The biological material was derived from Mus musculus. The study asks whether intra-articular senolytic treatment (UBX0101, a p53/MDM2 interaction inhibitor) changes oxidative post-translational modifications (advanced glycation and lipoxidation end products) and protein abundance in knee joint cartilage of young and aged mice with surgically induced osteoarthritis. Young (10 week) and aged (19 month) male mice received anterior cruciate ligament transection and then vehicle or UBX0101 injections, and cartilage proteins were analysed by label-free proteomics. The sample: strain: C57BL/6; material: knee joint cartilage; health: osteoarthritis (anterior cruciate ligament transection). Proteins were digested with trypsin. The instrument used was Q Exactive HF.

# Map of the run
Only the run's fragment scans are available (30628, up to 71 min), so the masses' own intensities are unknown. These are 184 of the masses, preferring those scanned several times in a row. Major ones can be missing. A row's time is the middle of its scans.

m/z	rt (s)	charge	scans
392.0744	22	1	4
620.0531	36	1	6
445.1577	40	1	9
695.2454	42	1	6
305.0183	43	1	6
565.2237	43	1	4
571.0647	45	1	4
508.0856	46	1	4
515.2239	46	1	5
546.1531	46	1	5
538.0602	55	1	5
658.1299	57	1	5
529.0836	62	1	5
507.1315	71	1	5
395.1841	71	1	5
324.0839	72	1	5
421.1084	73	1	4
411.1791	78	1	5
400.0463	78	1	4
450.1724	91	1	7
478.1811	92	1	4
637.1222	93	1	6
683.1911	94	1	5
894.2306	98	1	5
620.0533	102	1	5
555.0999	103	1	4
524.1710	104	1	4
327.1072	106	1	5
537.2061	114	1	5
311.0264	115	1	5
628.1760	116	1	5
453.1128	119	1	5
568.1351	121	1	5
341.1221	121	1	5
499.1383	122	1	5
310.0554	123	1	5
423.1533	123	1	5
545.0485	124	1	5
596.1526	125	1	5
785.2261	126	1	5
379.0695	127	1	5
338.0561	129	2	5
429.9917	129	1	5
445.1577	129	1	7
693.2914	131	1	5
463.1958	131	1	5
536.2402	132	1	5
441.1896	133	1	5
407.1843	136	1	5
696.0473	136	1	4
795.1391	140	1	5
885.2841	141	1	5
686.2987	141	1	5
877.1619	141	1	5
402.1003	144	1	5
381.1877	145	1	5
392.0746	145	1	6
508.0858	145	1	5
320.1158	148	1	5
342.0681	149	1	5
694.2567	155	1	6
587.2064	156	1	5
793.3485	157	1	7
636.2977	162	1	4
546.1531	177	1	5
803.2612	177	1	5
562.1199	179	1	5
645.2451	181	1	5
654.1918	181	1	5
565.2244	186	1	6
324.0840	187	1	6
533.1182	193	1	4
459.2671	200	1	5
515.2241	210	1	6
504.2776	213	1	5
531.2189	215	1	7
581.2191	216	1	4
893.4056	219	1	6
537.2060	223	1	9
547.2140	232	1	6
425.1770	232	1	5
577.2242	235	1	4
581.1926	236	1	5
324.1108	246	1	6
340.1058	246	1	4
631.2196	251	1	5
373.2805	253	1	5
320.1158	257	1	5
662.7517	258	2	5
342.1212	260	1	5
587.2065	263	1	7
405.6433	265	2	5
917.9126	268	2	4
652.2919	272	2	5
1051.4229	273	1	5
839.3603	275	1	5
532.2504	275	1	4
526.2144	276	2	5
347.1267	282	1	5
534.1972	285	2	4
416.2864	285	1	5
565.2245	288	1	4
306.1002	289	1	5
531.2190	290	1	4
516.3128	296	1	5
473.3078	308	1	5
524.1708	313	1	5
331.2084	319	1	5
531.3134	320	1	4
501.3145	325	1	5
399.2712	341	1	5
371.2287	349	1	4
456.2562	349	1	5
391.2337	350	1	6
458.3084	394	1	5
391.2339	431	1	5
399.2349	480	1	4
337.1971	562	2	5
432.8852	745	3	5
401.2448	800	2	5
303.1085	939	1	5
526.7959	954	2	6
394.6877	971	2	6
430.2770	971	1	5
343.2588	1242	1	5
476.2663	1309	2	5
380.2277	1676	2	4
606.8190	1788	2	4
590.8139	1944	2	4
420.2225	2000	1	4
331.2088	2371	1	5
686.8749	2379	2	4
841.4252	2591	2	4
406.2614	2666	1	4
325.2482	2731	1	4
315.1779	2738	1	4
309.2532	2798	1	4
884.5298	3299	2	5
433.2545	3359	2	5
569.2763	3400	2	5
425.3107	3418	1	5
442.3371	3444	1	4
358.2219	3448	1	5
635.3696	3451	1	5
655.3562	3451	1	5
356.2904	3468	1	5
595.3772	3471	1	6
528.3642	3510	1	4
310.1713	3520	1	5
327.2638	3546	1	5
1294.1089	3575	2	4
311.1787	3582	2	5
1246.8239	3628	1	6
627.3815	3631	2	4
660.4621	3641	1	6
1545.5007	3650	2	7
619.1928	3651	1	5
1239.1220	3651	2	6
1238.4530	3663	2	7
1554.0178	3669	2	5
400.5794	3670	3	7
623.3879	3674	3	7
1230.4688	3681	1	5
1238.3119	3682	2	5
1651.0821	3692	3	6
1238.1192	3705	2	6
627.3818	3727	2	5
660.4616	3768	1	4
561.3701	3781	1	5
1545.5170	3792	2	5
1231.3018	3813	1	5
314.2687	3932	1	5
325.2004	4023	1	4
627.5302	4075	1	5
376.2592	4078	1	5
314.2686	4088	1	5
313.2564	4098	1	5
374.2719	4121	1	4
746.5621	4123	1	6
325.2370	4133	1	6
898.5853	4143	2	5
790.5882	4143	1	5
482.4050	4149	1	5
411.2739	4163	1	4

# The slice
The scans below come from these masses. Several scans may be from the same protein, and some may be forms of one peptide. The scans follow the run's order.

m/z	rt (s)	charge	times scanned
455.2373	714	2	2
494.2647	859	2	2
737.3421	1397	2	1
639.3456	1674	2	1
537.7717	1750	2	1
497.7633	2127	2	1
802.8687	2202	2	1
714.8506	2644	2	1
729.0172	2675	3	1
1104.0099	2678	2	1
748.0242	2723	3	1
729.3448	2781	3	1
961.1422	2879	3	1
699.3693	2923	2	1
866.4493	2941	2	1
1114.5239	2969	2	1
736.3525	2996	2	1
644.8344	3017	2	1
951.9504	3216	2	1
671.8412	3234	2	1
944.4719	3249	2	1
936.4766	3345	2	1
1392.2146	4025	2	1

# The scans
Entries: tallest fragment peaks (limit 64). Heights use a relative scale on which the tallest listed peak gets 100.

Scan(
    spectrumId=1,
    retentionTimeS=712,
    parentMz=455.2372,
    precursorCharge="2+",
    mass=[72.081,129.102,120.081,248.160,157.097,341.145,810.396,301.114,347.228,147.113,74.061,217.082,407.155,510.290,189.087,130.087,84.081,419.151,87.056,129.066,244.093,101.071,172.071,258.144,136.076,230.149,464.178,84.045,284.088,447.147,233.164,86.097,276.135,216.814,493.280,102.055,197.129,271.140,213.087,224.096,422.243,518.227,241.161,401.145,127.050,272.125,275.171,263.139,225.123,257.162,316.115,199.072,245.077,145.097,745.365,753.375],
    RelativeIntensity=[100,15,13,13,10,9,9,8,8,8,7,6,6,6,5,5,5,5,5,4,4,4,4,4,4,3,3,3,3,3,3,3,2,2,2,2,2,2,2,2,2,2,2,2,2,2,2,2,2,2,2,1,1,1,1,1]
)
Assignments:
147.11: y1
248.16: y2
347.23: y3
510.29: y4
753.38: y6
810.40: y7
157.10: b2
271.14: b3
130.09: y1-NH3
230.15: y2-H2O
129.10: a2
172.07: GN internal
244.09: NE internal
263.14: YV internal
301.11: GNE internal
407.16: NEY internal
464.18: GNEY internal
72.08: V immonium
74.06: T immonium
84.05: E-H2O immonium
84.08: K-NH3 immonium
87.06: N immonium
102.06: E immonium
136.08: Y immonium
Candidate: VGNEYVTK, confident

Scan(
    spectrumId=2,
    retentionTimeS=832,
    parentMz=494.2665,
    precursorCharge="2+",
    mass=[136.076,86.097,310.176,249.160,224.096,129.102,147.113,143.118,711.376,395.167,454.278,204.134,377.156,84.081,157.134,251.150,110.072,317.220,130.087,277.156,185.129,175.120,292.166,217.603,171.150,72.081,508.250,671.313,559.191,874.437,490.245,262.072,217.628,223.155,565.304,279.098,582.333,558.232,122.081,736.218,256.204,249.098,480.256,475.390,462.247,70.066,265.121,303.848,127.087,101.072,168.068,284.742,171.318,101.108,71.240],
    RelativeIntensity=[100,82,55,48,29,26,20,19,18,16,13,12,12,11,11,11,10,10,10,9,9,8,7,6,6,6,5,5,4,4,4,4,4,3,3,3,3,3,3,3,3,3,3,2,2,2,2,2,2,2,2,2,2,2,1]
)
Assignments:
147.11: y1
204.13: y2
317.22: y3
454.28: y4
582.33: y5
711.38: y6
874.44: y7
277.16: b2
671.31: b5
129.10: y1-H2O
130.09: y1-NH3
565.30: y5-NH3
249.16: a2
223.16: HL-CO internal
251.15: HL internal
377.16: EQH-H2O internal
395.17: EQH internal
508.25: EQHL internal
558.23: YEQH internal
84.08: K-NH3 immonium
86.10: L/I immonium
101.07: Q immonium
101.11: K immonium
110.07: H immonium
136.08: Y immonium
Candidate: LYEQHLGK, confident

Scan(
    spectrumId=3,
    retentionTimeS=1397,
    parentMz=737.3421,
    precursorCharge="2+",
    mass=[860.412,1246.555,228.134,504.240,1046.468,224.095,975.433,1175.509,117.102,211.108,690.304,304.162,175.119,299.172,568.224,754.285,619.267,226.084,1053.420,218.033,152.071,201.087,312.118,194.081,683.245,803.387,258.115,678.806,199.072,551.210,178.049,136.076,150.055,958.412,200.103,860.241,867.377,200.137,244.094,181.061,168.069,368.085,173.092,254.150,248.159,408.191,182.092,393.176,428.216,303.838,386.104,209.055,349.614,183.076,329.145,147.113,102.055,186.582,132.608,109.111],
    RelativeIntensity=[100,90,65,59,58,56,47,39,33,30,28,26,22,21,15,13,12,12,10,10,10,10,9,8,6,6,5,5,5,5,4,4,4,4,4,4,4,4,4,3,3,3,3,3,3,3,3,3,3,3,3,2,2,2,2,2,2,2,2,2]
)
Assignments:
175.12: y1
304.16: y2
504.24: y4
619.27: y5
690.30: y6
803.39: y7
860.41: y8
975.43: y9
1046.47: y10
1175.51: y11
1246.56: y12
228.13: b2
299.17: b3
428.22: b4
958.41: y9-NH3
678.81: y13-H2O++
211.11: b2-NH3
200.14: a2
173.09: AE-CO internal
183.08: AE-H2O internal
200.10: QA internal
201.09: AE internal
244.09: ADG internal
329.15: QAE internal
102.06: E immonium
Candidate: VQAEADGLADAEER, confident

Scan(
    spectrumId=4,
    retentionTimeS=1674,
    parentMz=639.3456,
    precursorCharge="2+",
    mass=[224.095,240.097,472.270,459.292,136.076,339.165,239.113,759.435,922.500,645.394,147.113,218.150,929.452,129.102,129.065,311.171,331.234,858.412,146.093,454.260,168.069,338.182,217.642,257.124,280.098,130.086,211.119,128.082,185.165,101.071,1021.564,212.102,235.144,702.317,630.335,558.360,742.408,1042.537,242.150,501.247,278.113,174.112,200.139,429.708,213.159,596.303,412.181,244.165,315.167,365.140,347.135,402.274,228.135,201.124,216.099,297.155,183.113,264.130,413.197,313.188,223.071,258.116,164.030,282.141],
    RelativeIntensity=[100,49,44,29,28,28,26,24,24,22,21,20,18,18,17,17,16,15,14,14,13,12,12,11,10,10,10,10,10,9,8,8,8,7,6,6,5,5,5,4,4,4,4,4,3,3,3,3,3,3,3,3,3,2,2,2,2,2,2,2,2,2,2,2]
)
Assignments:
147.11: y1
218.15: y2
331.23: y3
402.27: y4
459.29: y5
558.36: y6
645.39: y7
759.44: y8
922.50: y9
1021.56: y10
257.12: b2
129.10: y1-H2O
130.09: y1-NH3
200.14: y2-H2O
201.12: y2-NH3
742.41: y8-NH3
239.11: b2-H2O
240.10: b2-NH3
338.18: b3-H2O
339.17: b3-NH3
501.25: b4-H2O
702.32: b6-H2O
858.41: b8-H2O
929.45: b9-H2O
1042.54: b10-H2O
101.07: a1
630.34: precursor-H2O++
129.07: GA internal
228.14: QV internal
242.15: GAL internal
278.11: YN internal
313.19: GALA internal
315.17: SVGA internal
136.08: Y immonium
Candidate: QQVYNSVGALAK, confident

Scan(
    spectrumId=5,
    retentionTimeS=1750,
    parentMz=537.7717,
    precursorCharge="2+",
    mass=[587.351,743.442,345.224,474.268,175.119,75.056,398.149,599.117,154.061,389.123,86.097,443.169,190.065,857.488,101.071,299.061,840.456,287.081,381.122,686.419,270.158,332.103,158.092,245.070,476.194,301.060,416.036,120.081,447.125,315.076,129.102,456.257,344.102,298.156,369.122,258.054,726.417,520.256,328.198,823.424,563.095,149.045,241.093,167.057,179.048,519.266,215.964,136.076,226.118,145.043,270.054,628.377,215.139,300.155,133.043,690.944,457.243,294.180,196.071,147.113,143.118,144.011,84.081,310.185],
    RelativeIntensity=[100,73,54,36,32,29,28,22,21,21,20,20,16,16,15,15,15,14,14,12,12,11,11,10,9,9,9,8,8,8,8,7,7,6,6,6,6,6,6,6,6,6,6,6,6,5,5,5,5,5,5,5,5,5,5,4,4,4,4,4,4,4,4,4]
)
Assignments:
175.12: y1
345.22: y3
474.27: y4
587.35: y5
294.18: y5++
686.42: y6
743.44: y7
857.49: y8
332.10: b2
389.12: b3
158.09: y1-NH3
328.20: y3-NH3
456.26: y4-H2O
457.24: y4-NH3
726.42: y7-NH3
840.46: y8-NH3
315.08: b2-NH3
190.07: a1
300.16: LEG internal
86.10: L/I immonium
133.04: C(cam) immonium
Candidate: (+57.02)-C(+57.02)NGVLEGIR, probable

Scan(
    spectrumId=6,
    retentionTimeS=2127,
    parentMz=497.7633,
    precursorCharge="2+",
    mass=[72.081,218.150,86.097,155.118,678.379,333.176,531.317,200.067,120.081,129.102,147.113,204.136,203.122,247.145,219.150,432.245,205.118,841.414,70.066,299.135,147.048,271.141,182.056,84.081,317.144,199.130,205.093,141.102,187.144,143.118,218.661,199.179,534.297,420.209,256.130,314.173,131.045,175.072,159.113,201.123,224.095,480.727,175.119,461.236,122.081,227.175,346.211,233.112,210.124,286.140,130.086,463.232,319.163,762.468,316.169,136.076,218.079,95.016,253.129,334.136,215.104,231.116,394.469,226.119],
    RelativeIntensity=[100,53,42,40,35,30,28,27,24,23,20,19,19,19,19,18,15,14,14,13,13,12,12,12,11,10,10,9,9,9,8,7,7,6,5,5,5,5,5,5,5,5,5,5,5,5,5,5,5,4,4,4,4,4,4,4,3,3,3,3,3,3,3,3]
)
Assignments:
147.11: y1
218.15: y2
333.18: y3
432.25: y4
531.32: y5
678.38: y6
131.05: b1
218.08: b2
317.14: b3
129.10: y1-H2O
130.09: y1-NH3
201.12: y2-NH3
200.07: b2-H2O
299.14: b3-H2O
215.10: VD internal
219.15: VF-CO internal
247.15: VF internal
286.14: VDA internal
314.17: VVD internal
346.21: VFV internal
461.24: FVVD internal
72.08: V immonium
84.08: K-NH3 immonium
120.08: F immonium
Candidate: (+43.01)-SSVFVVDAK, probable

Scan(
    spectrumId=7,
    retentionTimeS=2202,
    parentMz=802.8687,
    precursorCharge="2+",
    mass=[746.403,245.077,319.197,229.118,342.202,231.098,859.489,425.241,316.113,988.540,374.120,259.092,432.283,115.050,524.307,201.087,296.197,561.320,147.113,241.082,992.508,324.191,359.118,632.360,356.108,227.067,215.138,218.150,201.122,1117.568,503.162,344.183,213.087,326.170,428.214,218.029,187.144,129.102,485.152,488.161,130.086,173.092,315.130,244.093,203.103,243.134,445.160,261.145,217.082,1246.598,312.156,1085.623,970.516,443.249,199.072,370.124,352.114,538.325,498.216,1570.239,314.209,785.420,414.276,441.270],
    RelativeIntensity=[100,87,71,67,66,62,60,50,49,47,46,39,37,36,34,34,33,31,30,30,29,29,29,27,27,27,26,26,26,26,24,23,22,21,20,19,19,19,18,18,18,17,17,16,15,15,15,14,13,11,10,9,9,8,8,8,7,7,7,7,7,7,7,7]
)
Assignments:
147.11: y1
218.15: y2
319.20: y3
432.28: y4
561.32: y5
632.36: y6
746.40: y7
859.49: y8
988.54: y9
1117.57: y10
1246.60: y11
115.05: b1
244.09: b2
359.12: b3
488.16: b4
129.10: y1-H2O
130.09: y1-NH3
201.12: y2-NH3
414.28: y4-H2O
970.52: y9-H2O
315.13: NAE internal
326.17: ELT-H2O internal
344.18: ELT internal
356.11: EDE-H2O internal
374.12: EDE internal
428.21: EINA internal
503.16: EDEE internal
Candidate: (+43.01)-AEDEEEINAELTAK, probable

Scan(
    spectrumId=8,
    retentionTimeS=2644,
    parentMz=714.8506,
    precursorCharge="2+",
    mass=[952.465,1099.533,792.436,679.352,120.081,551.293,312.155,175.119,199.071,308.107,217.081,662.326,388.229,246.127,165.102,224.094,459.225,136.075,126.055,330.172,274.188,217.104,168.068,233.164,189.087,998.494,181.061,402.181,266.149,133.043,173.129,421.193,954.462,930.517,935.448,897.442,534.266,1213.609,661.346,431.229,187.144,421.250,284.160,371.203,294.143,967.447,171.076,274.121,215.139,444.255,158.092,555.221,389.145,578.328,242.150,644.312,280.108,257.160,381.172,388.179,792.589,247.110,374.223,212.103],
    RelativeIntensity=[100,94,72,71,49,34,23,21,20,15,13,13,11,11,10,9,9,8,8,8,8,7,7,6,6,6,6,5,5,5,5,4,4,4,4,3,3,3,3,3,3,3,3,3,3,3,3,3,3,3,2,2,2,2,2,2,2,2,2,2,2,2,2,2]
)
Assignments:
175.12: y1
274.19: y2
388.23: y3
551.29: y4
679.35: y5
792.44: y6
952.47: y7
1099.53: y8
217.08: b2
158.09: y1-NH3
257.16: y2-NH3
371.20: y3-NH3
534.27: y4-NH3
662.33: y5-NH3
935.45: y7-NH3
199.07: b2-H2O
312.16: b3-H2O
459.23: b4-H2O
189.09: a2
242.15: IQ internal
246.13: C(+57.02)I-CO internal
274.12: C(+57.02)I internal
308.11: FC(+57.02) internal
402.18: C(+57.02)IQ internal
421.19: IFC(+57.02) internal
120.08: F immonium
133.04: C(cam) immonium
136.08: Y immonium
Candidate: ESIFC(+57.02)IQYNVR, confident

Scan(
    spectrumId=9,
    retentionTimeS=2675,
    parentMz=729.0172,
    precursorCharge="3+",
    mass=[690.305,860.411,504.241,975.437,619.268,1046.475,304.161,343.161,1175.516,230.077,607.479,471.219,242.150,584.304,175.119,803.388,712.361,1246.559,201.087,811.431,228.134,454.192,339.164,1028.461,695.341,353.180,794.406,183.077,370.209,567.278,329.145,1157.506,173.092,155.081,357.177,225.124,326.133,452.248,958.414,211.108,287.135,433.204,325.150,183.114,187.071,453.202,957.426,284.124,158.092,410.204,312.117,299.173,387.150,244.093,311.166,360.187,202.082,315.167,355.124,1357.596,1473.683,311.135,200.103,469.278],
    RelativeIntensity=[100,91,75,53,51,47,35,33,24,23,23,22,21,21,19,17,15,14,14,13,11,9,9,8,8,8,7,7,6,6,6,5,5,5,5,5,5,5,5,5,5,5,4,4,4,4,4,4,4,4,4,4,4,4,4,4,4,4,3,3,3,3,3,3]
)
Relative to scan 3, the neutral mass is about 711.36 Da heavier. Recurring here: that scan's y5, y6, y7, y8, y9, y10, y11 and y12.
Assignments:
175.12: y1
304.16: y2
433.20: y3
504.24: y4
619.27: y5
690.31: y6
803.39: y7
860.41: y8
975.44: y9
1046.48: y10
1175.52: y11
1246.56: y12
1473.68: y14
230.08: b2
343.16: b3
471.22: b4
584.30: b5
712.36: b6
811.43: b7
158.09: y1-NH3
287.14: y2-NH3
957.43: y9-H2O
958.41: y9-NH3
1028.46: y10-H2O
1157.51: y11-H2O
1357.60: y13-NH3
325.15: b3-H2O
326.13: b3-NH3
454.19: b4-NH3
567.28: b5-NH3
695.34: b6-NH3
794.41: b7-NH3
202.08: a2
315.17: a3
173.09: AE-CO internal
183.08: AE-H2O internal
187.07: AD internal
200.10: QA internal
201.09: AE internal
228.13: QV internal
242.15: LQ internal
244.09: ADG internal
299.17: VQA internal
311.14: QAE-H2O internal
329.15: QAE internal
357.18: DLQ internal
370.21: QLQ internal
387.15: AEAD internal
469.28: QLQV internal
Candidate: NDLQLQVQAEADGLADAEER, confident

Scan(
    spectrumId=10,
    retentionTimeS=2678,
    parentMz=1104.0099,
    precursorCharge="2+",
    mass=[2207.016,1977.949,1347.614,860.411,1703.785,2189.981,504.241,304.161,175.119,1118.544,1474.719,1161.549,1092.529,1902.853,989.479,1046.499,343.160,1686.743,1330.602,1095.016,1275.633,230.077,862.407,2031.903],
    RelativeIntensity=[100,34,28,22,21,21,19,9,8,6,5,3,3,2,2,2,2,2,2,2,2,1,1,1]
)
Assignments:
175.12: y1
304.16: y2
504.24: y4
860.41: y8
1977.95: y18
989.48: y18++
230.08: b2
343.16: b3
1161.55: b10
1347.61: b12
1703.79: b16
1686.74: b16-NH3
1095.02: precursor-H2O++
2207.02: precursor
Candidate: NDLQLQVQAEADGLADAEER, carrying a sodium ion in place of a proton (+21.982 Da) at an undetermined site, possible

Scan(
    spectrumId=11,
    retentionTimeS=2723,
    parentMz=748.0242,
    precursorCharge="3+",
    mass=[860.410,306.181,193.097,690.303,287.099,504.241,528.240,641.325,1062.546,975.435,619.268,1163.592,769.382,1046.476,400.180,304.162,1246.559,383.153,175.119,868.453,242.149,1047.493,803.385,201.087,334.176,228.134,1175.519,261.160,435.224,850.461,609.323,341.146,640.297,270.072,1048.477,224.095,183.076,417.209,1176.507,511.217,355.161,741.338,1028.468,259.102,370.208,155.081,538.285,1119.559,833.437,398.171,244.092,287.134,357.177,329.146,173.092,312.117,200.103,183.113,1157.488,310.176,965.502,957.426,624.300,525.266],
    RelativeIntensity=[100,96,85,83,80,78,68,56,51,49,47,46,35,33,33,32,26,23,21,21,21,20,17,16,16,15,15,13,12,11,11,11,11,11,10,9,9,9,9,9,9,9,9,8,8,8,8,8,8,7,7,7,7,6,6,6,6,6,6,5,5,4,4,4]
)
Compared with scan 9, this peptide measures about 57.02 Da heavier. The peaks in common include scan 9's y5, y6, y7, y8, y9, y10, y11 and y12. Shifted by that mass: that scan's b2 to 287.10, b3 to 400.18, b4 to 528.24, b5 to 641.33, b6 to 769.38.
Assignments:
175.12: y1
304.16: y2
504.24: y4
619.27: y5
690.30: y6
803.39: y7
860.41: y8
975.44: y9
1046.48: y10
1175.52: y11
1246.56: y12
287.10: b2
400.18: b3
528.24: b4
641.33: b5
769.38: b6
868.45: b7
287.13: y2-NH3
957.43: y9-H2O
1028.47: y10-H2O
270.07: b2-NH3
383.15: b3-NH3
511.22: b4-NH3
624.30: b5-NH3
259.10: a2
173.09: AE-CO internal
183.08: AE-H2O internal
200.10: QA internal
201.09: AE internal
228.13: QV internal
242.15: LQ internal
244.09: ADG internal
329.15: QAE internal
357.18: DLQ internal
370.21: QLQ internal
Candidate: (+57.02)-NDLQLQVQAEADGLADAEER, likely; alternatively ND(+57.02)LQLQVQAEADGLADAEER, unlikely
The fragments leave the site open.

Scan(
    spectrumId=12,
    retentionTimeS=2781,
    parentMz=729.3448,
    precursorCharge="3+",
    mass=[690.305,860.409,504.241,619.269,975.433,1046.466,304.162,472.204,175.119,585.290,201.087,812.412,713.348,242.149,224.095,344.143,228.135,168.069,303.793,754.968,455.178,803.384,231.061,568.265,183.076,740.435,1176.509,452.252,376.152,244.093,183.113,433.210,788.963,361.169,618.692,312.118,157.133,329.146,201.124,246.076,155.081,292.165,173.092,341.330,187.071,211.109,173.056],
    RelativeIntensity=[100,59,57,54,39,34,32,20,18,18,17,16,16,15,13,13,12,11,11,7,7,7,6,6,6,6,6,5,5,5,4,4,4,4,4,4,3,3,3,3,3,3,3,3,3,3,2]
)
Against scan 9, this peptide measures about 0.98 Da heavier. Shared peaks include that scan's y3, y4, y5, y6, y7, y8, y9 and y10. Moved by the same mass: that scan's b2 to 231.06, b3 to 344.14, b4 to 472.20, b5 to 585.29, b6 to 713.35.
Assignments:
175.12: y1
304.16: y2
433.21: y3
504.24: y4
619.27: y5
690.31: y6
803.38: y7
860.41: y8
975.43: y9
1046.47: y10
231.06: b2
344.14: b3
472.20: b4
585.29: b5
713.35: b6
812.41: b7
455.18: b4-NH3
568.27: b5-NH3
173.06: DG internal
173.09: AE-CO internal
183.08: AE-H2O internal
187.07: AD internal
201.09: AE internal
228.14: QV internal
242.15: LQ internal
244.09: ADG internal
329.15: QAE internal
Candidate: N(+0.98)DLQLQVQAEADGLADAEER, probable

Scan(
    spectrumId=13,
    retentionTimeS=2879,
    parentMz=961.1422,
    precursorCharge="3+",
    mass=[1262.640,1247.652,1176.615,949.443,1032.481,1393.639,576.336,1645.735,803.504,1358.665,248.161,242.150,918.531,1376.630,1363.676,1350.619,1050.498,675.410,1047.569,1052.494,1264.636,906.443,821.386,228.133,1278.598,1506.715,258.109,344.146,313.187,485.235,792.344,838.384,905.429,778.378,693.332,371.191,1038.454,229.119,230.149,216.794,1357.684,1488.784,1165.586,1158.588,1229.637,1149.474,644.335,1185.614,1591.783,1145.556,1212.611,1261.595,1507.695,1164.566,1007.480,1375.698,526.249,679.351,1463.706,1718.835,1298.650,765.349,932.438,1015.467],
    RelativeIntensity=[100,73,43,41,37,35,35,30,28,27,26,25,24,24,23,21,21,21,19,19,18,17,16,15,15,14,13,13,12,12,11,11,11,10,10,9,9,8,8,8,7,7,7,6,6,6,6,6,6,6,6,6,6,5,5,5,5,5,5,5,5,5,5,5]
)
Assignments:
248.16: y2
576.34: y5
675.41: y6
803.50: y7
918.53: y8
1047.57: y9
1176.62: y10
1247.65: y11
1375.70: y12
1488.78: y13
1718.84: y15
228.13: b2
485.24: b4
693.33: b6
821.39: b7
949.44: b8
1050.50: b9
1278.60: b11
1393.64: b12
1506.72: b13
230.15: y2-H2O
1158.59: y10-H2O
1229.64: y11-H2O
1357.68: y12-H2O
1358.67: y12-NH3
679.35: y12-H2O++
932.44: b8-NH3
1032.48: b9-H2O
1145.56: b10-H2O
1261.60: b11-NH3
1376.63: b12-NH3
229.12: LD internal
242.15: LQ internal
258.11: QE internal
313.19: LQA internal
344.15: LDD internal
371.19: LQE internal
Candidate: (+43.01)-ALQEAHQQTLDDLQAEEDKVNTLTK, likely

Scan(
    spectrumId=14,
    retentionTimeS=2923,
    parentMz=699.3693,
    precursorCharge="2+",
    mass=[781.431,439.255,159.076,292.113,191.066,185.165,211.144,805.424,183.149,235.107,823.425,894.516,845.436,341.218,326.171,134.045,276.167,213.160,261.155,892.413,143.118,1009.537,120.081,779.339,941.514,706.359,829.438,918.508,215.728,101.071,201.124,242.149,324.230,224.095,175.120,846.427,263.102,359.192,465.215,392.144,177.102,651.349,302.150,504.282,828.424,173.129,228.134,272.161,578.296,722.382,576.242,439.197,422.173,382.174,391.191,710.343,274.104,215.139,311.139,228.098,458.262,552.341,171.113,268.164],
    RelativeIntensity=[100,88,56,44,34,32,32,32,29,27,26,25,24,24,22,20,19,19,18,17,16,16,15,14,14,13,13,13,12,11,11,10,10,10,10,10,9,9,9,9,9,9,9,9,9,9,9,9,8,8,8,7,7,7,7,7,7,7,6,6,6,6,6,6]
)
Assignments:
134.05: y1
191.07: y2
292.11: y3
213.16: b2
341.22: b3
504.28: b4
651.35: b5
722.38: b6
823.43: b7
274.10: y3-H2O
805.42: b7-H2O
918.51: b8-H2O
185.17: a2
272.16: AVT internal
382.17: YFA internal
439.20: QYF internal
101.07: Q immonium
120.08: F immonium
Candidate: VIQYFATIAVTGD, confident

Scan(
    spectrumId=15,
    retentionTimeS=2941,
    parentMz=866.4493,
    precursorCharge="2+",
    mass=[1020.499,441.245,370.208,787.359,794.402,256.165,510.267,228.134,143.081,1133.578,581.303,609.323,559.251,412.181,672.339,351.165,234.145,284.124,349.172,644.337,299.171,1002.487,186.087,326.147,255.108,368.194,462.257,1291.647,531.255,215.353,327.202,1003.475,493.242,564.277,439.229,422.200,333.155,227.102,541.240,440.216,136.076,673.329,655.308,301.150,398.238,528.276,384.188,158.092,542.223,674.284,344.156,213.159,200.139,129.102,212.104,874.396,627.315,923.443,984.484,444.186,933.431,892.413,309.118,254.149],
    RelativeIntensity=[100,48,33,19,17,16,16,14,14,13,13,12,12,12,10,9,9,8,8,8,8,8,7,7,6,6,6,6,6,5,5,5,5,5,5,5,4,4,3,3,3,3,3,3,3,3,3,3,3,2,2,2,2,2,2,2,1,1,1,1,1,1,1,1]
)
Assignments:
234.15: y2
349.17: y3
462.26: y4
609.32: y5
794.40: y7
923.44: y8
1020.50: y9
1133.58: y10
1291.65: y12
143.08: b1
256.17: b2
370.21: b3
441.25: b4
528.28: b5
129.10: y1-H2O
1002.49: y9-H2O
1003.48: y9-NH3
673.33: y13-NH3++
510.27: b5-H2O
581.30: b6-H2O
158.09: NA-CO internal
186.09: NA internal
200.14: LN-CO internal
227.10: PE internal
228.13: LN internal
284.12: PEG internal
299.17: LNA internal
333.16: GQF internal
344.16: NASA internal
412.18: PEGQ internal
559.25: PEGQF internal
672.34: PEGQFI internal
Candidate: (+43.01)-VLNASAIPEGQFIDSK, probable

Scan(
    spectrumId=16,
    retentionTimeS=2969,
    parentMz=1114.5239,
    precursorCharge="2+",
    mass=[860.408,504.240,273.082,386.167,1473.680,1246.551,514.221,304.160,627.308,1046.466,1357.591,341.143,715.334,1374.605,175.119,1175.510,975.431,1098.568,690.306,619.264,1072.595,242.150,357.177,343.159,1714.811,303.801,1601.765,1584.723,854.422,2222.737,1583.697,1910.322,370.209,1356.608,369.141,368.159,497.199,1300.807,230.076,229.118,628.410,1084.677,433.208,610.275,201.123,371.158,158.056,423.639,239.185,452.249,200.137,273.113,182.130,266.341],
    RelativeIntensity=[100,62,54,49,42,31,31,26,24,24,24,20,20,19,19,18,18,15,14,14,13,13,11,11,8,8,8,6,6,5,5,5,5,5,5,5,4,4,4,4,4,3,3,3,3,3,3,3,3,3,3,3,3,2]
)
Compared with scan 9, this peptide measures about 43.00 Da heavier. The peaks in common include scan 9's y5, y6, y8, y9, y10, y11, y12 and y14. Shifted by that mass: that scan's b2 to 273.08, b3 to 386.17, b4 to 514.22, b5 to 627.31, b7 to 854.42.
Assignments:
175.12: y1
304.16: y2
433.21: y3
504.24: y4
619.26: y5
690.31: y6
860.41: y8
975.43: y9
1046.47: y10
1175.51: y11
1246.55: y12
1374.61: y13
1473.68: y14
1601.77: y15
1714.81: y16
158.06: b1
273.08: b2
386.17: b3
514.22: b4
627.31: b5
854.42: b7
1356.61: y13-H2O
1357.59: y13-NH3
1584.72: y15-NH3
368.16: b3-H2O
369.14: b3-NH3
497.20: b4-NH3
610.28: b5-NH3
201.12: DL-CO internal
229.12: DL internal
242.15: LQ internal
357.18: DLQ internal
370.21: QLQ internal
Candidate: (+43.01)-NDLQLQVQAEADGLADAEER, likely

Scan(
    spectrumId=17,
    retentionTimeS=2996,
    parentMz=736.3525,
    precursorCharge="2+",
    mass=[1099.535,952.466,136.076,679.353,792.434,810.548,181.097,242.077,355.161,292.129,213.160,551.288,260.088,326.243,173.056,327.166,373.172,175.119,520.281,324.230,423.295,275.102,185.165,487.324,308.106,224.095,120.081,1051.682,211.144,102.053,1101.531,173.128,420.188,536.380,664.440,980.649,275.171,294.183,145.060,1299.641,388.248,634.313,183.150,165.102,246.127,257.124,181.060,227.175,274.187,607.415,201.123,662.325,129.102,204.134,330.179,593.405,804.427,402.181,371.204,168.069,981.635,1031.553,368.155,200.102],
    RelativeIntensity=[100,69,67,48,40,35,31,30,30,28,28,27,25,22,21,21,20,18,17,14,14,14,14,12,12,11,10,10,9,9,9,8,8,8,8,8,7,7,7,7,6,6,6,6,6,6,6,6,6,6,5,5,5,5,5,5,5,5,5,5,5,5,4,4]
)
Compared with scan 8, this peptide measures about 43.00 Da heavier. Shared peaks include that scan's y1, y2, y4, y5, y6, y7 and y8. Shifted by that mass: scan 8's b2 to 260.09.
Assignments:
175.12: y1
274.19: y2
551.29: y4
679.35: y5
792.43: y6
952.47: y7
1099.54: y8
1299.64: y10
173.06: b1
260.09: b2
373.17: b3
371.20: y3-NH3
662.33: y5-NH3
242.08: b2-H2O
355.16: b3-H2O
145.06: a1
173.13: SI-CO internal
201.12: SI internal
292.13: QY internal
308.11: FC(+57.02) internal
402.18: C(+57.02)IQ internal
120.08: F immonium
136.08: Y immonium
Candidate: (+43.01)-ESIFC(+57.02)IQYNVR, probable

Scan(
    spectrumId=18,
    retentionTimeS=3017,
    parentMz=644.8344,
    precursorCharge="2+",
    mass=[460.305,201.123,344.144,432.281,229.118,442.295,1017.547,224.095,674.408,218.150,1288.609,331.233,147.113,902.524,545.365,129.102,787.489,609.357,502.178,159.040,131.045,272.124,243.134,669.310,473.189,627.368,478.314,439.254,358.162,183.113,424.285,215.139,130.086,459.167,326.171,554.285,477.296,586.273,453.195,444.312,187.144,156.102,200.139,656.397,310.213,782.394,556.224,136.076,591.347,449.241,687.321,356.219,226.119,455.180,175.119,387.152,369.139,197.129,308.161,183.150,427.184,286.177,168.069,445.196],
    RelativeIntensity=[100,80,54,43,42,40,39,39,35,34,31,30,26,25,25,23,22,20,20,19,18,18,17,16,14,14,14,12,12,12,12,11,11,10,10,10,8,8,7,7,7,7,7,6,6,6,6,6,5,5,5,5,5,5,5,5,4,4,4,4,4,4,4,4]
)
Assignments:
147.11: y1
218.15: y2
331.23: y3
432.28: y4
545.37: y5
674.41: y6
787.49: y7
902.52: y8
1017.55: y9
159.04: b1
272.12: b2
387.15: b3
502.18: b4
129.10: y1-H2O
130.09: y1-NH3
200.14: y2-H2O
201.12: y2-NH3
656.40: y6-H2O
369.14: b3-H2O
131.05: a1
187.14: LT-CO internal
197.13: LT-H2O internal
215.14: LT internal
229.12: ID internal
243.13: LE internal
286.18: TLA internal
344.14: IDD internal
356.22: LEL internal
358.16: DLE internal
473.19: DDLE internal
Candidate: (+43.01)-DIDDLELTLAK, probable

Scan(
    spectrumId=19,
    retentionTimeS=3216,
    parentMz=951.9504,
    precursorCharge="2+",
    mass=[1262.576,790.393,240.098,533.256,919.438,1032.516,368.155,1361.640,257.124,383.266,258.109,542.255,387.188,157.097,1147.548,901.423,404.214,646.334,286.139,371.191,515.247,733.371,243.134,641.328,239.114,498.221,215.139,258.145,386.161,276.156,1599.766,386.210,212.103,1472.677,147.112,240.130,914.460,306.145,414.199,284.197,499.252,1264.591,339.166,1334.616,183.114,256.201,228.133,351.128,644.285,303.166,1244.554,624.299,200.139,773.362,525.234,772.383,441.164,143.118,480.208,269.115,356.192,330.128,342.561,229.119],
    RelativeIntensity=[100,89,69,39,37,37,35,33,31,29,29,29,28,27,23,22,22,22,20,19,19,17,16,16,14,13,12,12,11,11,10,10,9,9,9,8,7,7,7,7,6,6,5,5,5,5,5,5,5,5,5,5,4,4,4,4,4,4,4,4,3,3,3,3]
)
Assignments:
147.11: y1
276.16: y2
404.21: y3
533.26: y4
646.33: y5
733.37: y6
790.39: y7
919.44: y8
1032.52: y9
1147.55: y10
1262.58: y11
1361.64: y12
157.10: b1
286.14: b2
414.20: b3
542.26: b4
641.33: b5
387.19: y3-NH3
515.25: y4-H2O
772.38: y7-H2O
773.36: y7-NH3
901.42: y8-H2O
1244.55: y11-H2O
1472.68: y13-NH3
1599.77: y14-H2O
525.23: b4-NH3
624.30: b5-NH3
258.15: a2
200.14: QV-CO internal
215.14: LE-CO internal
228.13: QV internal
229.12: DL internal
240.10: EQ-H2O internal
243.13: LE internal
257.12: QQ internal
258.11: EQ internal
330.13: VDD internal
356.19: QQV internal
371.19: LEQ internal
Candidate: (+43.01)-LEQQVDDLEGSLEQEK, likely

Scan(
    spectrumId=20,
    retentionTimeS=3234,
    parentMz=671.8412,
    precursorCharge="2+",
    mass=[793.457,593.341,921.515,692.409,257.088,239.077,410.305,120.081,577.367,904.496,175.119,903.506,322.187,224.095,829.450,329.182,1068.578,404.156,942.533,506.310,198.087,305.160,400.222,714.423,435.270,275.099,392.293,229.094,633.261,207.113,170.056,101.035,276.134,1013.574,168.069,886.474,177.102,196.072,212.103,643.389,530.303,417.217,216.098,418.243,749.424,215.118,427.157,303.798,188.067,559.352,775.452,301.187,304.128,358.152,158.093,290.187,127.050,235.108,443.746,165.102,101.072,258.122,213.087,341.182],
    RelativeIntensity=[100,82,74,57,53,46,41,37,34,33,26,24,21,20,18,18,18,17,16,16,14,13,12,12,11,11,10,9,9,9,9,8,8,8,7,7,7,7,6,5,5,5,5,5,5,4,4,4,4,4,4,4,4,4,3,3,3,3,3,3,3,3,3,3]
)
Assignments:
175.12: y1
322.19: y2
435.27: y3
506.31: y4
593.34: y5
692.41: y6
793.46: y7
921.52: y8
1068.58: y9
101.04: b1
188.07: b2
275.10: b3
158.09: y1-NH3
305.16: y2-NH3
418.24: y3-NH3
775.45: y7-H2O
903.51: y8-H2O
904.50: y8-NH3
170.06: b2-H2O
257.09: b3-H2O
404.16: b4-H2O
633.26: b6-H2O
207.11: SF-CO internal
235.11: SF internal
276.13: FQ internal
329.18: QTV internal
101.07: Q immonium
120.08: F immonium
Candidate: (+43.01)-GSSFQTVSALFR, probable

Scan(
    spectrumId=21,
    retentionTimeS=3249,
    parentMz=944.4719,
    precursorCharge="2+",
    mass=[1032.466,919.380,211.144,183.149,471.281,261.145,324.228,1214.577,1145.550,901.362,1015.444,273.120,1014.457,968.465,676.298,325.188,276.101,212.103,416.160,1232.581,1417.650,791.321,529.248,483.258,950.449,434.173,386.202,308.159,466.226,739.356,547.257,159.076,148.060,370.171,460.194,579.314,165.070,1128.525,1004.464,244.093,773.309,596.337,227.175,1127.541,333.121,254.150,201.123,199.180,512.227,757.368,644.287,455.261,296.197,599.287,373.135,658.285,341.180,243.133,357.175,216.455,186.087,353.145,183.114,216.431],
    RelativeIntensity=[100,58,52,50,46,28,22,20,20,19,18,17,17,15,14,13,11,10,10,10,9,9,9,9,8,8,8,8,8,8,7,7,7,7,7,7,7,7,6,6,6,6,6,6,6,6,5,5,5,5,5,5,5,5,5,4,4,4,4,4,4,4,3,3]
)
Assignments:
148.06: y1
261.15: y2
471.28: y4
276.10: b2
333.12: b3
434.17: b4
547.26: b5
676.30: b6
791.32: b7
919.38: b8
1032.47: b9
1145.55: b10
1232.58: b11
1417.65: b13
243.13: y2-H2O
212.10: b2-CH4SO
370.17: b4-CH4SO
416.16: b4-H2O
483.26: b5-CH4SO
529.25: b5-H2O
658.29: b6-H2O
773.31: b7-H2O
901.36: b8-H2O
968.47: b9-CH4SO
1014.46: b9-H2O
1015.44: b9-NH3
1127.54: b10-H2O
1128.53: b10-NH3
1214.58: b11-H2O
159.08: GT internal
183.11: IS-H2O internal
183.15: PL-CO internal
186.09: QG internal
199.18: II-CO internal
201.12: IS internal
211.14: PL internal
227.18: II internal
244.09: DQ internal
273.12: SAN internal
324.23: PLL internal
325.19: NPL internal
357.18: DQI internal
373.14: EDQ internal
386.20: ISAN internal
Candidate: M(+15.99)QGTLEDQIISANPLLE, confident

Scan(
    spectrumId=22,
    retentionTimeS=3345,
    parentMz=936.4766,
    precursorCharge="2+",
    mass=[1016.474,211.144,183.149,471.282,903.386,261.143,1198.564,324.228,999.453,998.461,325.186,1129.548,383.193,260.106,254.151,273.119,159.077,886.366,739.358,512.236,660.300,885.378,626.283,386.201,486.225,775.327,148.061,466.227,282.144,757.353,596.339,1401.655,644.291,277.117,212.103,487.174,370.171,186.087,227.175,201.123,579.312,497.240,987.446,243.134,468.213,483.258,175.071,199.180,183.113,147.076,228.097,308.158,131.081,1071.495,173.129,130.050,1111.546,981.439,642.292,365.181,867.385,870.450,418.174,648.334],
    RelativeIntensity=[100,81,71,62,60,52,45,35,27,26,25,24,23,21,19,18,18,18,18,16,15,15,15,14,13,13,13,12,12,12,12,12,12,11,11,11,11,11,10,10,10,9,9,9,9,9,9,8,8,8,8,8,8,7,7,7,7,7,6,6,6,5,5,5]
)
Compared with scan 21, this peptide measures about 15.99 Da lighter. The peaks in common include scan 21's y1, y2 and y4. Moved by the same mass: scan 21's b2 to 260.11, b4 to 418.17, b6 to 660.30, b7 to 775.33, b8 to 903.39.
Assignments:
148.06: y1
261.14: y2
471.28: y4
260.11: b2
418.17: b4
660.30: b6
775.33: b7
903.39: b8
1016.47: b9
1129.55: b10
1401.66: b13
130.05: y1-H2O
243.13: y2-H2O
642.29: b6-H2O
885.38: b8-H2O
886.37: b8-NH3
998.46: b9-H2O
999.45: b9-NH3
1111.55: b10-H2O
1198.56: b11-H2O
131.08: GT-CO internal
159.08: GT internal
173.13: IS-CO internal
183.11: IS-H2O internal
183.15: PL-CO internal
186.09: QG internal
199.18: II-CO internal
201.12: IS internal
211.14: PL internal
212.10: NP internal
227.18: II internal
273.12: SAN internal
324.23: PLL internal
325.19: NPL internal
370.17: SANP internal
386.20: ISAN internal
Candidate: MQGTLEDQIISANPLLE, confident

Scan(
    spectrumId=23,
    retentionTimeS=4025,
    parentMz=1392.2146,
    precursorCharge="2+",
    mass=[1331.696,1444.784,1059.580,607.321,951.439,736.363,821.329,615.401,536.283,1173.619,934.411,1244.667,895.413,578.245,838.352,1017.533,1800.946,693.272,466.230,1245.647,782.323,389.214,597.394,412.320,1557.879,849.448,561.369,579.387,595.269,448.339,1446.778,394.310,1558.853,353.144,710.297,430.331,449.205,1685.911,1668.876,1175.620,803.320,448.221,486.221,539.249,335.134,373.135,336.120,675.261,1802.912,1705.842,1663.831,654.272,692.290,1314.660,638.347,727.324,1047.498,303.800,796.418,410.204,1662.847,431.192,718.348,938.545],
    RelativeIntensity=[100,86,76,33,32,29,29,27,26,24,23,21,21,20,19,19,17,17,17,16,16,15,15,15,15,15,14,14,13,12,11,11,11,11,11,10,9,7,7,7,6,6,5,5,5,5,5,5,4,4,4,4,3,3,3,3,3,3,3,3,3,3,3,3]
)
Assignments:
389.21: y4
536.28: y5
607.32: y6
736.36: y7
849.45: y8
1059.58: y10
1173.62: y11
1244.67: y12
718.35: y7-H2O
373.14: EDQ internal
486.22: LEDQ internal
Candidate: PGKMQGTLEDQIIQANPLLEAFGNAK, probable

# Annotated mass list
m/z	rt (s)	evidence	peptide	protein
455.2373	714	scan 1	VGNEYVTK	Myh4 (or a close relative)
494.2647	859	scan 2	LYEQHLGK	Myh4 (or a close relative)
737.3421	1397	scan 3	VQAEADGLADAEER	Myh4
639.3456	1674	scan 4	QQVYNSVGALAK	Myh4 (or a close relative)
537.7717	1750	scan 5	(+57.02)-C(+57.02)NGVLEGIR	Myh4 (or a close relative)
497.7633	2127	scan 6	(+43.01)-SSVFVVDAK	Myh4 (or a close relative)
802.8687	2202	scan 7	(+43.01)-AEDEEEINAELTAK	Myh4 (or a close relative)
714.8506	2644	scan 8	ESIFC(+57.02)IQYNVR	Myh4 (or a close relative)
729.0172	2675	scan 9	NDLQLQVQAEADGLADAEER	Myh4
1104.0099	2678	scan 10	NDLQLQVQAEADGLADAEER with a sodium ion in place of a proton (+21.982 Da); the site is not settled (only a guess)	Myh4, if the peptide is right
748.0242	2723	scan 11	(+57.02)-NDLQLQVQAEADGLADAEER (uncertain)	Myh4, if the peptide is right
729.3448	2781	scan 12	N(+0.98)DLQLQVQAEADGLADAEER	Myh4
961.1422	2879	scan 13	(+43.01)-ALQEAHQQTLDDLQAEEDKVNTLTK (uncertain)	Myh4 (or a close relative), if the peptide is right
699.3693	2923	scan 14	VIQYFATIAVTGD	Myh4 (or a close relative)
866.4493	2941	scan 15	(+43.01)-VLNASAIPEGQFIDSK	Myh4 (or a close relative)
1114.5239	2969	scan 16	(+43.01)-NDLQLQVQAEADGLADAEER (uncertain)	Myh4, if the peptide is right
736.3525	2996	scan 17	(+43.01)-ESIFC(+57.02)IQYNVR	Myh4 (or a close relative)
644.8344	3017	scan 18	(+43.01)-DIDDLELTLAK	Myh4 (or a close relative)
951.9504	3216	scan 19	(+43.01)-LEQQVDDLEGSLEQEK (uncertain)	Myh4 (or a close relative), if the peptide is right
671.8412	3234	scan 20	(+43.01)-GSSFQTVSALFR	Myh4 (or a close relative)
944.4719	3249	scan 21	M(+15.99)QGTLEDQIISANPLLE	Myh4 (or a close relative)
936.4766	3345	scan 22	MQGTLEDQIISANPLLE	Myh4 (or a close relative)
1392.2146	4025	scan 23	PGKMQGTLEDQIIQANPLLEAFGNAK	a variant or close relative of Myh4

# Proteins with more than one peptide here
- Scans 1, 2, 3, 4, 5, 6, 7, 8, 9, 12, 14, 15, 17, 18, 20, 21, 22 and 23: 15 peptides of Myosin-4 (Myh4, Q5SX39) or of its close relatives. Scans 10, 11, 13, 16 and 19 may belong here too.